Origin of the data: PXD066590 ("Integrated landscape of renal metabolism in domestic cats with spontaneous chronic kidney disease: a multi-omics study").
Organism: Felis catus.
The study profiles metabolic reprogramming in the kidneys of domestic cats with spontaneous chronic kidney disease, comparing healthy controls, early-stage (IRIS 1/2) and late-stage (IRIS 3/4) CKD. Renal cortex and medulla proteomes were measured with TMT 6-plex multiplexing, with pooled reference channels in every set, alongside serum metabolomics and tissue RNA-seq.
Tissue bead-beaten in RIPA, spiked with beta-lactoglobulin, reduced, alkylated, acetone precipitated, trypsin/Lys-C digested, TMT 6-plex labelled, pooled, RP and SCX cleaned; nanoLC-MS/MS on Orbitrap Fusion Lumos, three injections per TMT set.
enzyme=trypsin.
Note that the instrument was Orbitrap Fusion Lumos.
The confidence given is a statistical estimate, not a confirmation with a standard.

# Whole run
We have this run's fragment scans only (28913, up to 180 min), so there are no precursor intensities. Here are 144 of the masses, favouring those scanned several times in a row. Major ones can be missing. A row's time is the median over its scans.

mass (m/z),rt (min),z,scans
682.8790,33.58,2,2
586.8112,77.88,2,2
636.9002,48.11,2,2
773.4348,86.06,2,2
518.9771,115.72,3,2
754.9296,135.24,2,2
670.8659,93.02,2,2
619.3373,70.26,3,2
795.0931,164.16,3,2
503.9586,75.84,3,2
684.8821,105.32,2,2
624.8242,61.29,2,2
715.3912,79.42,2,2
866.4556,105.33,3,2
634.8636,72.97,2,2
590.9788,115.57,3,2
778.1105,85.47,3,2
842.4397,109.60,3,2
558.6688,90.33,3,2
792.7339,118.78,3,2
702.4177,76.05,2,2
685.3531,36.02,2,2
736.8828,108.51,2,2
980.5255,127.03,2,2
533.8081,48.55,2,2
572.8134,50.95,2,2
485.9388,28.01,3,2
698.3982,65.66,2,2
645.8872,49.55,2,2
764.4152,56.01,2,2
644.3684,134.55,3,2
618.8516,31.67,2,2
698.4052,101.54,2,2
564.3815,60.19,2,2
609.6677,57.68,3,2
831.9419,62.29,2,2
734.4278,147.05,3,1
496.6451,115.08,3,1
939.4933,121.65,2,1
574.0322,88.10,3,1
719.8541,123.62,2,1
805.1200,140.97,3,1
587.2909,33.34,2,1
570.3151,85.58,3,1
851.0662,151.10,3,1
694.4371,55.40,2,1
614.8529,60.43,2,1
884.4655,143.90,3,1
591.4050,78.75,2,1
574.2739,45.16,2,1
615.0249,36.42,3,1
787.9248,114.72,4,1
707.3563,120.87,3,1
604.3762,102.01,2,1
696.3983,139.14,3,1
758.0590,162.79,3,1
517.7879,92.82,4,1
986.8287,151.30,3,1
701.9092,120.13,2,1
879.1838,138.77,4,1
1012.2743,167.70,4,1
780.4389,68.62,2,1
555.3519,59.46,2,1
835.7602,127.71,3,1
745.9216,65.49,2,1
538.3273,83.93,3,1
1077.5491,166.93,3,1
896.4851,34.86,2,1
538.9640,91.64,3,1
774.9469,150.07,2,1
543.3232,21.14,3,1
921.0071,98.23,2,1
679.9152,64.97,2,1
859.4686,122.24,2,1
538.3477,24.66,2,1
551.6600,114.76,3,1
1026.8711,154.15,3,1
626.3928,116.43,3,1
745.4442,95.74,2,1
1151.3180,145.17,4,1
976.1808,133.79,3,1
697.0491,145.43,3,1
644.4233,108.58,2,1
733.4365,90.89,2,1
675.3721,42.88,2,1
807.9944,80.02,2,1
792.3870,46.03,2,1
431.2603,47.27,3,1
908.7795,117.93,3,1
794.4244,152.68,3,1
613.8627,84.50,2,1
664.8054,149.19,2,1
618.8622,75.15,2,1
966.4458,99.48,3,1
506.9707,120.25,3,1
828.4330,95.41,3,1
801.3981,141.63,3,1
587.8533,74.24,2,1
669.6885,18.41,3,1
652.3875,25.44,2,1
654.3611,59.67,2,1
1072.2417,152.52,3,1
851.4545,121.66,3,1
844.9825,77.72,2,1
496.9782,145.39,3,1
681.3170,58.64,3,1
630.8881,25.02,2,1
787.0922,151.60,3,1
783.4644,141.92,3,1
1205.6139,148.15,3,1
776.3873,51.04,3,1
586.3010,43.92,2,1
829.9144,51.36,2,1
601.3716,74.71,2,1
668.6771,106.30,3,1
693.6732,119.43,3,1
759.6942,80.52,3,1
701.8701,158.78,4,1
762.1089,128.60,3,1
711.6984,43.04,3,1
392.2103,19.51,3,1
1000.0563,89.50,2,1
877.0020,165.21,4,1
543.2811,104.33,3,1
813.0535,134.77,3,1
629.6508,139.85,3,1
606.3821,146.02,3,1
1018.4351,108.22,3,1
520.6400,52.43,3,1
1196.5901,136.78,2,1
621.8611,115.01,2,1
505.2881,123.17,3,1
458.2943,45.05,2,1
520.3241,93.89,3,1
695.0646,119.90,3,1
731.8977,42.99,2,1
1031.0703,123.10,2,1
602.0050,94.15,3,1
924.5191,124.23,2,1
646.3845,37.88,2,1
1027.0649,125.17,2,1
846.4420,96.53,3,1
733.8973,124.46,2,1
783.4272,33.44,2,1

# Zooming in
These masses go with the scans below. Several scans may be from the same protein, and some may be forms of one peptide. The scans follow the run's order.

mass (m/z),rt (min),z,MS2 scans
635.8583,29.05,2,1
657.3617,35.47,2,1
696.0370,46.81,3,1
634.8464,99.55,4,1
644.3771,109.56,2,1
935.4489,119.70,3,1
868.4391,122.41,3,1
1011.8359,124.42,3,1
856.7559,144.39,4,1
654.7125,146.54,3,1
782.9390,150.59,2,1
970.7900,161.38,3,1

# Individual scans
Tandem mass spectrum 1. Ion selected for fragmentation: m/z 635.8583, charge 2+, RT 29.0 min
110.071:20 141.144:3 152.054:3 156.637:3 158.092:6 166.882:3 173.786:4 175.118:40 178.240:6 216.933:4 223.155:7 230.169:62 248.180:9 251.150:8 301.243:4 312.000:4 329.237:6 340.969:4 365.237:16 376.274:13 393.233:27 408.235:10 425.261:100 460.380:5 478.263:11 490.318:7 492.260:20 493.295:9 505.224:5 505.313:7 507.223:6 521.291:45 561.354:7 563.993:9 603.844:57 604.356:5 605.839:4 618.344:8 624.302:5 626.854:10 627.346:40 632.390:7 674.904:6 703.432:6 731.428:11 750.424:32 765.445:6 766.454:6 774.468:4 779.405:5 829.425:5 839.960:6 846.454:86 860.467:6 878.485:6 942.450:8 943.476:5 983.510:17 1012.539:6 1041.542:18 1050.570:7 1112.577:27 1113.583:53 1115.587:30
Peptide: [TMT6plex]-YQPIDHIR (prob. 99%)
Identified fragments:
  110.071 immonium H
  158.092 y(1)-NH3
  175.118 y(1)
  223.155 int. HI-CO
  230.169 intact tag
  251.150 int. HI
  365.237 a(1)
  393.233 b(1)
  408.235 y(3)-NH3
  425.261 y(3)
  492.260 b(6)²⁺
  493.295 a(2)
  521.291 b(2)
  618.344 b(3)
  626.854 parent-H2O²⁺
  627.346 parent-NH3²⁺
  703.432 a(4)
  731.428 b(4)
  750.424 y(6)
  829.425 b(5)-NH3
  846.454 b(5)
  860.467 y(7)-H2O
  878.485 y(7)
  983.510 b(6)

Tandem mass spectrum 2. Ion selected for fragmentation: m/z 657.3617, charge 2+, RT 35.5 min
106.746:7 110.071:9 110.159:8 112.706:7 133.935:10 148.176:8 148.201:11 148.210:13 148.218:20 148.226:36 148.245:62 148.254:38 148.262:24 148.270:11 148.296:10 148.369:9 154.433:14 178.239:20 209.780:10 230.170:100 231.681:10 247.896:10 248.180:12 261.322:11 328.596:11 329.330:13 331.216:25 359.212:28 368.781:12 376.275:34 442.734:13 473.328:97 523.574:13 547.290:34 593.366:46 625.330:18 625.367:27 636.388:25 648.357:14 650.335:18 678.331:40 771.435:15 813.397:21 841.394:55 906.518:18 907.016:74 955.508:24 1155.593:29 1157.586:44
Peptide: [TMT6plex]-ESTMYPK[TMT6plex] (prob. 99%)
Identified fragments:
  230.170 intact tag
  331.216 a(1)
  359.212 b(1)
  376.275 y(1)
  473.328 y(2)
  547.290 b(3)
  636.388 y(3)
  648.357 parent-H2O²⁺
  650.335 a(4)
  678.331 b(4)
  813.397 a(5)
  841.394 b(5)
  955.508 y(6)

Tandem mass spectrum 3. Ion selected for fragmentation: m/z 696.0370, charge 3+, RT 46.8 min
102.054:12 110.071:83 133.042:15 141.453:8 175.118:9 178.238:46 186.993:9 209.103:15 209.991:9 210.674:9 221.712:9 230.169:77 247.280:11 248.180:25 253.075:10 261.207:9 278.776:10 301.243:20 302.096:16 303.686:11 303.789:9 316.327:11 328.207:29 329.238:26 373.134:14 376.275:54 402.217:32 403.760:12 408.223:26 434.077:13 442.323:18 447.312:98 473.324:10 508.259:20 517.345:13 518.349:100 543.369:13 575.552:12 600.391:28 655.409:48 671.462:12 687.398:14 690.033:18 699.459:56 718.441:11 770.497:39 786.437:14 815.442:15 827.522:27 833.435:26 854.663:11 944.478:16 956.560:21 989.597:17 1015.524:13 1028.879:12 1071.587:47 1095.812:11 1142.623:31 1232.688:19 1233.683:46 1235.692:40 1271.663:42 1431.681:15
Peptide: [TMT6plex]-VLTGVAGEDAEC[Carbamidomethyl]HAAK[TMT6plex] (prob. 99%)
Identified fragments:
  102.054 immonium E
  110.071 immonium H
  133.042 immonium C(cam)
  209.103 int. HA
  230.169 intact tag
  301.243 a(1)
  302.096 int. GED
  328.207 y(4)²⁺
  329.238 b(1)
  373.134 int. AGED
  376.275 y(1)
  408.223 y(5)²⁺
  442.323 b(2)
  447.312 y(2)
  508.259 y(7)²⁺
  518.349 y(3)
  543.369 b(3)
  600.391 b(4)
  655.409 y(4)
  671.462 a(5)
  690.033 parent-H2O³⁺
  699.459 b(5)
  770.497 b(6)
  815.442 y(5)
  827.522 b(7)
  944.478 y(6)
  956.560 b(8)
  1015.524 y(7)
  1071.587 b(9)
  1142.623 b(10)
  1271.663 b(11)

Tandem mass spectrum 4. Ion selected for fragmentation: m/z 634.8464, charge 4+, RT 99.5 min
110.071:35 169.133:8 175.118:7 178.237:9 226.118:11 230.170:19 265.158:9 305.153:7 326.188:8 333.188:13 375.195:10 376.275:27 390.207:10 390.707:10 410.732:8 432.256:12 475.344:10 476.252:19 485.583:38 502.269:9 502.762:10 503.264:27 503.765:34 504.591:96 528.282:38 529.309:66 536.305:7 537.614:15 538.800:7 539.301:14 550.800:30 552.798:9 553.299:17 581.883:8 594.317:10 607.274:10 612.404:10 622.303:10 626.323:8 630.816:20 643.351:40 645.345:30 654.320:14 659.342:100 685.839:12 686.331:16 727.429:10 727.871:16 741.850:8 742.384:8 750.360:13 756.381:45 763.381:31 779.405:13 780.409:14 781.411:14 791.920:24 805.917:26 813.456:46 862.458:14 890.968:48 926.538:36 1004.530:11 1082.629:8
Peptide: [TMT6plex]-QFEEPRPGFHGVLGINPVTGR (prob. 99%)
Identified fragments:
  110.071 immonium H
  175.118 y(1)
  230.170 intact tag
  265.158 y(5)²⁺
  333.188 y(3)
  432.256 y(4)
  485.583 b(10)³⁺
  504.591 b(11)³⁺
  529.309 y(5)
  537.614 b(12)³⁺
  594.317 b(14)³⁺
  626.323 y(6)-NH3
  643.351 y(6)
  659.342 b(9)²⁺
  727.871 b(10)²⁺
  756.381 b(11)²⁺
  763.381 b(4)
  805.917 b(12)²⁺
  813.456 y(8)
  862.458 b(13)²⁺
  890.968 b(14)²⁺
  926.538 y(9)
  1004.530 b(16)²⁺
  1082.629 y(11)

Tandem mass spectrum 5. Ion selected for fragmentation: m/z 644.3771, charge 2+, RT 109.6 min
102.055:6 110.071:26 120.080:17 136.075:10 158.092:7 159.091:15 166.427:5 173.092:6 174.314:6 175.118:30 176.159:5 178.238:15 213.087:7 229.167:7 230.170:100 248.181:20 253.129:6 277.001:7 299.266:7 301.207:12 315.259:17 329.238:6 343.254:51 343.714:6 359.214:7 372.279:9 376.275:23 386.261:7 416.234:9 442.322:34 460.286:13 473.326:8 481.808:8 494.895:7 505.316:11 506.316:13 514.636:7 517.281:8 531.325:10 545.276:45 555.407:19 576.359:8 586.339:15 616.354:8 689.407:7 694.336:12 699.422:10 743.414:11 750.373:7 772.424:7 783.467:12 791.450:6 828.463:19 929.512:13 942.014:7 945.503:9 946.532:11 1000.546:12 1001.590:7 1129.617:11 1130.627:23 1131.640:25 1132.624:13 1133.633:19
Peptide: [TMT6plex]-LNEIETALR (prob. 99%)
Identified fragments:
  102.055 immonium E
  158.092 y(1)-NH3
  175.118 y(1)
  230.170 intact tag
  315.259 a(1)
  343.254 b(1)
  416.234 y(7)²⁺
  460.286 y(4)
  586.339 b(3)
  699.422 b(4)
  828.463 b(5)
  929.512 b(6)
  945.503 y(8)
  1000.546 b(7)

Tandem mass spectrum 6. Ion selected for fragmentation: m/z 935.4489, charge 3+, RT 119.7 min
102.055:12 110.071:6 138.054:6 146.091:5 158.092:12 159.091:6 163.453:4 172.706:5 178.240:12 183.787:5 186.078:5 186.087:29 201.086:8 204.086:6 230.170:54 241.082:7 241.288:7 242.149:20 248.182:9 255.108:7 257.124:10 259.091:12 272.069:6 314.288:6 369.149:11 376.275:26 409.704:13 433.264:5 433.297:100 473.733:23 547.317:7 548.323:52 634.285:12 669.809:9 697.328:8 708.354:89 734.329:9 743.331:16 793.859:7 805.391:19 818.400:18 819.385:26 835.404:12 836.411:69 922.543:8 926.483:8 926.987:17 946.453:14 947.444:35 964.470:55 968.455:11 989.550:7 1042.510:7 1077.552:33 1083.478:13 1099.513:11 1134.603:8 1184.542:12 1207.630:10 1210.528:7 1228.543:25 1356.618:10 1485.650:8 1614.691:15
Peptide: NASNPLAHYDTTAEEILQQC[Carbamidomethyl]DGK[TMT6plex] (prob. 99%)
Identified fragments:
  102.055 immonium E
  110.071 immonium H
  158.092 a(2)
  186.087 b(2)
  201.086 int. AE
  230.170 intact tag
  241.082 int. EE-H2O
  242.149 int. LQ
  255.108 b(3)-H2O
  257.124 int. QQ
  259.091 int. EE
  369.149 b(4)-H2O
  376.275 y(1)
  409.704 y(5)-H2O²⁺
  433.297 y(2)
  473.733 y(6)-H2O²⁺
  548.323 y(3)
  634.285 b(12)-H2O²⁺
  669.809 b(13)-H2O²⁺
  697.328 int. PLAHYD
  708.354 y(4)
  734.329 b(14)-H2O²⁺
  743.331 b(14)²⁺
  805.391 b(8)
  818.400 y(5)-H2O
  819.385 y(5)-NH3
  836.411 y(5)
  946.453 y(6)-H2O
  947.444 y(6)-NH3
  964.470 y(6)
  968.455 b(9)
  1077.552 y(7)
  1083.478 b(10)
  1356.618 b(13)
  1485.650 b(14)
  1614.691 b(15)

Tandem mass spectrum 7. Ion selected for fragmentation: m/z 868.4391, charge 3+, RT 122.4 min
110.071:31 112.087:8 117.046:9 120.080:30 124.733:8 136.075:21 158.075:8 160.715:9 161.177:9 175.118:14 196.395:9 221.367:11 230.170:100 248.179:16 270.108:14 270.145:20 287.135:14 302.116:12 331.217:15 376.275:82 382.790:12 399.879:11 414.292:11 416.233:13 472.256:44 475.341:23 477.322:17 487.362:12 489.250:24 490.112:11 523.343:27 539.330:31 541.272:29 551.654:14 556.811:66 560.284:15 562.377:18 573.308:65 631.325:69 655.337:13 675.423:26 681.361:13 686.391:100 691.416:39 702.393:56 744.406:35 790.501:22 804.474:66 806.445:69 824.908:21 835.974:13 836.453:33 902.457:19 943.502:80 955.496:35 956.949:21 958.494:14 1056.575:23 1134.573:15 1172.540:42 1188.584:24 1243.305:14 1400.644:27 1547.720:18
Peptide: [TMT6plex]-VEDLPGDC[Carbamidomethyl]GVEFIHDESVK[TMT6plex] (prob. 99%)
Identified fragments:
  110.071 immonium H
  120.080 immonium F
  230.170 intact tag
  270.108 int. PGD
  376.275 y(1)
  472.256 y(6)²⁺
  475.341 y(2)
  562.377 y(3)
  573.308 b(3)
  686.391 b(4)
  691.416 y(4)
  806.445 y(5)
  824.908 y(12)²⁺
  943.502 y(6)
  955.496 b(7)
  956.949 b(15)²⁺
  1056.575 y(7)
  1172.540 b(9)
  1400.644 b(11)
  1547.720 b(12)

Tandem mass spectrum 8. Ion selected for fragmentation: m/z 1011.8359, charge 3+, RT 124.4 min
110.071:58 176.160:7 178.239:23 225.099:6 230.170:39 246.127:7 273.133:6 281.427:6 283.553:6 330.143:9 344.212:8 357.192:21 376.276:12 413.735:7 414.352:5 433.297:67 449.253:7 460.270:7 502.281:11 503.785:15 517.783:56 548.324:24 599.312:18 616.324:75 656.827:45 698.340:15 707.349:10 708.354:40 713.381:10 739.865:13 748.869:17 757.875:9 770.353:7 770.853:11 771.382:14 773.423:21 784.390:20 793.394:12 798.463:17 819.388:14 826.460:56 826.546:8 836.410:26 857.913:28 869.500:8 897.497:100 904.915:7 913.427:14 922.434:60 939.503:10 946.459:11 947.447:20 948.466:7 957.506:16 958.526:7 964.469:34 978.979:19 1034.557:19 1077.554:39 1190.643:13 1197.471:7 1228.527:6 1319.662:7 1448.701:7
Relative to scan 6, the neutral mass is about 229.16 Da heavier. The peaks in common include that scan's y(1), y(2), y(3), y(4), y(5), y(6) and y(7). Moved by the same mass, divided by the ion's charge: that scan's b(8) to 1034.557, b(14)²⁺ to 857.913.
Peptide: [TMT6plex]-NASNPLAHYDTTAEEILQQC[Carbamidomethyl]DGK[TMT6plex] (prob. 99%)
Identified fragments:
  110.071 immonium H
  230.170 intact tag
  344.212 b(1)
  376.276 y(1)
  433.297 y(2)
  502.281 b(3)
  517.783 b(8)²⁺
  548.324 y(3)
  599.312 b(9)²⁺
  616.324 b(4)
  656.827 b(10)²⁺
  698.340 b(11)-H2O²⁺
  707.349 b(11)²⁺
  708.354 y(4)
  713.381 b(5)
  748.869 b(12)-H2O²⁺
  757.875 b(12)²⁺
  784.390 b(13)-H2O²⁺
  793.394 b(13)²⁺
  798.463 a(6)
  819.388 y(5)-NH3
  826.460 b(6)
  836.410 y(5)
  857.913 b(14)²⁺
  869.500 a(7)
  897.497 b(7)
  913.427 b(15)-H2O²⁺
  922.434 b(15)²⁺
  946.459 y(6)-H2O
  947.447 y(6)-NH3
  964.469 y(6)
  978.979 b(16)²⁺
  1034.557 b(8)
  1077.554 y(7)
  1190.643 y(8)

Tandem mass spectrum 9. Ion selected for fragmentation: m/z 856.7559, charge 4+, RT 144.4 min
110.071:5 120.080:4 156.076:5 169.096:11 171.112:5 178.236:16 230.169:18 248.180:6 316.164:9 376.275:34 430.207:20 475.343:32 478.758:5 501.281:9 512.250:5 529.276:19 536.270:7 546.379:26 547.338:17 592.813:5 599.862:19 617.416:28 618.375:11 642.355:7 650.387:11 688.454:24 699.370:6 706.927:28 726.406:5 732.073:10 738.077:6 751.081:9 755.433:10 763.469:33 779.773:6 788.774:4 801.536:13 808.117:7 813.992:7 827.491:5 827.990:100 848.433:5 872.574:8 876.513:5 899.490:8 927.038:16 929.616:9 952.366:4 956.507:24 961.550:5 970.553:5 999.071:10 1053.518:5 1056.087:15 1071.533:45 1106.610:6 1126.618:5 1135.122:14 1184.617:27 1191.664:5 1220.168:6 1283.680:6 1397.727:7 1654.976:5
Peptide: [TMT6plex]-AGTLK[TMT6plex]PGDTIIEPTSGNTGIGLALAAAVK[TMT6plex] (prob. 99%)
Identified fragments:
  171.112 int. GI
  230.169 intact tag
  376.275 y(1)
  475.343 y(2)
  546.379 y(3)
  599.862 b(8)²⁺
  617.416 y(4)
  650.387 b(9)²⁺
  688.454 y(5)
  706.927 b(10)²⁺
  763.469 b(11)²⁺
  801.536 y(6)
  827.990 b(12)²⁺
  872.574 y(7)
  876.513 b(13)²⁺
  927.038 b(14)²⁺
  929.616 b(5)
  961.550 b(15)-H2O²⁺
  970.553 b(15)²⁺
  999.071 b(16)²⁺
  1056.087 b(17)²⁺
  1106.610 b(18)²⁺
  1126.618 b(19)-NH3²⁺
  1135.122 b(19)²⁺
  1191.664 b(20)²⁺
  1220.168 b(21)²⁺
  1654.976 b(12)

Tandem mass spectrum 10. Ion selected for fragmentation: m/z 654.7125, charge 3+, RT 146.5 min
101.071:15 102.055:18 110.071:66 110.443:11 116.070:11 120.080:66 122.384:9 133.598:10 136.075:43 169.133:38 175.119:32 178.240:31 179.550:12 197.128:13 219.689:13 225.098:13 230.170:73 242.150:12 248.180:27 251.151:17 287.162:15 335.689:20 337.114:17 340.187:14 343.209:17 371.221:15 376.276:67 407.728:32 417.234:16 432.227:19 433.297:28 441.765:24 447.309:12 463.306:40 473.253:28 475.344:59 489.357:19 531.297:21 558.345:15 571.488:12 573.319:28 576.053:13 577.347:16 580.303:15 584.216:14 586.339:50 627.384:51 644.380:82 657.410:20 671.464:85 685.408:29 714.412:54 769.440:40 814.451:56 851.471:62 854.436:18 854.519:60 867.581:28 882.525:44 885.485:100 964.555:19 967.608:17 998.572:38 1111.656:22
Peptide: [TMT6plex]-ENIVEAIIHSPELIR (prob. 99%)
Identified fragments:
  102.055 immonium E
  110.071 immonium H
  175.119 y(1)
  230.170 intact tag
  340.187 int. PEL
  417.234 y(7)-H2O²⁺
  473.253 b(2)
  558.345 a(3)
  586.339 b(3)
  627.384 y(5)
  657.410 a(4)
  685.408 b(4)
  714.412 y(6)
  814.451 b(5)
  851.471 y(7)
  885.485 b(6)
  964.555 y(8)
  998.572 b(7)
  1111.656 b(8)

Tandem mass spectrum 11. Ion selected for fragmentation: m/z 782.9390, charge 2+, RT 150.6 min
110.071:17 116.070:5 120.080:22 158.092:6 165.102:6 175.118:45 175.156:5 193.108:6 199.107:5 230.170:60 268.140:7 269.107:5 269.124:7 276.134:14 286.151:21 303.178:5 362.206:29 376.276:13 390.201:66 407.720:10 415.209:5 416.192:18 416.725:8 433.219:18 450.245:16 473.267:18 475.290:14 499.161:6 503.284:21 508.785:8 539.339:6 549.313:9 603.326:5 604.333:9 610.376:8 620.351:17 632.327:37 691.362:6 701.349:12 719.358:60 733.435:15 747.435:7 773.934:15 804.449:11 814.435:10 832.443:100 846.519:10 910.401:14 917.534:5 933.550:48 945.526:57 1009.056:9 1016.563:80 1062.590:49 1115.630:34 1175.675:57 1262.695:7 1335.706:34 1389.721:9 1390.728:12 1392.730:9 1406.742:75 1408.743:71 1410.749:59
Peptide: [TMT6plex]-C[Carbamidomethyl]IESLIAVFQR (prob. 99%)
Identified fragments:
  120.080 immonium F
  158.092 y(1)-NH3
  175.118 y(1)
  230.170 intact tag
  276.134 int. FQ
  286.151 y(2)-NH3
  303.178 y(2)
  362.206 a(1)
  390.201 b(1)
  433.219 y(3)-NH3
  450.245 y(3)
  475.290 a(2)
  503.284 b(2)
  549.313 y(4)
  603.326 y(5)-NH3
  604.333 a(3)
  620.351 y(5)
  632.327 b(3)
  691.362 a(4)
  701.349 b(4)-H2O
  719.358 b(4)
  733.435 y(6)
  773.934 parent-H2O²⁺
  804.449 a(5)
  814.435 b(5)-H2O
  832.443 b(5)
  846.519 y(7)
  917.534 a(6)
  933.550 y(8)
  945.526 b(6)
  1016.563 b(7)
  1062.590 y(9)
  1115.630 b(8)
  1175.675 y(10)
  1262.695 b(9)

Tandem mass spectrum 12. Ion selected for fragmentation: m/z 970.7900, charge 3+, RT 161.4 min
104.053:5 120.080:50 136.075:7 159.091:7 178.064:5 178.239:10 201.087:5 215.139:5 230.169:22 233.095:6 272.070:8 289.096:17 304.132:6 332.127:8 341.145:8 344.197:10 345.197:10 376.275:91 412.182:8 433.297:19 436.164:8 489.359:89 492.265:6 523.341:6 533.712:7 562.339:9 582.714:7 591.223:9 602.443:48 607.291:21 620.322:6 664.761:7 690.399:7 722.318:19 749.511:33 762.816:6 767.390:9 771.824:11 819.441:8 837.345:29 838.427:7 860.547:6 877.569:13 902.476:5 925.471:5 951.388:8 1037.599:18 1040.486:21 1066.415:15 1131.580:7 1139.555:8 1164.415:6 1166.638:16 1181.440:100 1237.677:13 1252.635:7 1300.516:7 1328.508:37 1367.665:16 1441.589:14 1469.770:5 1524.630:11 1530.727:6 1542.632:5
Peptide: [TMT6plex]-DFDDDNDDFLTMAEC[Carbamidomethyl]QFIIK[TMT6plex] (prob. 99%)
Identified fragments:
  104.053 immonium M
  120.080 immonium F
  201.087 int. AE
  215.139 int. LT
  230.169 intact tag
  233.095 int. TM
  289.096 int. C[Carbamidomethyl]Q
  304.132 int. TMA
  332.127 int. MAE
  345.197 b(1)
  376.275 y(1)
  436.164 int. C[Carbamidomethyl]QF
  489.359 y(2)
  492.265 b(2)
  602.443 y(3)
  607.291 b(3)
  722.318 b(4)
  749.511 y(4)
  837.345 b(5)
  860.547 y(5)-NH3
  877.569 y(5)
  951.388 b(6)
  1037.599 y(6)
  1066.415 b(7)
  1164.415 b(8)-NH3
  1166.638 y(7)
  1181.440 b(8)
  1237.677 y(8)
  1300.516 a(9)
  1328.508 b(9)
  1441.589 b(10)
  1469.770 y(10)
  1524.630 b(11)-H2O
  1542.632 b(11)
Another precursor seems to contribute: [TMT6plex]-EFNFASDVLDYWTQM[Oxidation]EQEGK[TMT6plex] [z=3] - y(2) 433.297, y(3) 562.339, b(3) 620.322, y(4) 690.399, b(4) 767.390, y(5) 819.441, b(5) 838.427, b(7) 1040.486, b(8) 1139.555, b(9) 1252.635, b(10) 1367.665, b(11) 1530.727

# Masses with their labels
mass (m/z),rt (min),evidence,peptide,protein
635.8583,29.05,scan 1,[TMT6plex]-YQPIDHIR,ANO10
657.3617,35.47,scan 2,[TMT6plex]-ESTMYPK[TMT6plex],RCC2
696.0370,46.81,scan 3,[TMT6plex]-VLTGVAGEDAEC[Carbamidomethyl]HAAK[TMT6plex],IPO7
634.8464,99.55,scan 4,[TMT6plex]-QFEEPRPGFHGVLGINPVTGR,ANO10
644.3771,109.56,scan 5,[TMT6plex]-LNEIETALR,MICAL1
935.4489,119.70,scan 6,NASNPLAHYDTTAEEILQQC[Carbamidomethyl]DGK[TMT6plex],CBS
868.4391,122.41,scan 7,[TMT6plex]-VEDLPGDC[Carbamidomethyl]GVEFIHDESVK[TMT6plex],FBXO2
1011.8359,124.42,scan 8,[TMT6plex]-NASNPLAHYDTTAEEILQQC[Carbamidomethyl]DGK[TMT6plex],CBS
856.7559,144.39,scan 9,[TMT6plex]-AGTLK[TMT6plex]PGDTIIEPTSGNTGIGLALAAAVK[TMT6plex],CBS
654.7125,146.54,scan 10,[TMT6plex]-ENIVEAIIHSPELIR,IPO7
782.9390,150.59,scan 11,[TMT6plex]-C[Carbamidomethyl]IESLIAVFQR,S100A11
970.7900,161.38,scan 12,[TMT6plex]-DFDDDNDDFLTMAEC[Carbamidomethyl]QFIIK[TMT6plex],ANO10

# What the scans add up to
- Scans 1, 4 and 12: 3 peptides of Anoctamin (ANO10, A0ABI7WDH8). These scans cover residues 110-129, 194-201 and 280-300 of its 732 residues.
- Scans 3 and 10: 2 peptides of Importin N-terminal domain-containing protein (IPO7, A0ABI7Y290). These scans cover residues 93-107 and 725-740 of its 1038 residues.
- Scans 6, 8 and 9: 2 peptides of Cystathionine beta-synthase (CBS, A0ABI7ZK01). These scans cover residues 372-400 and 464-486 of its 830 residues.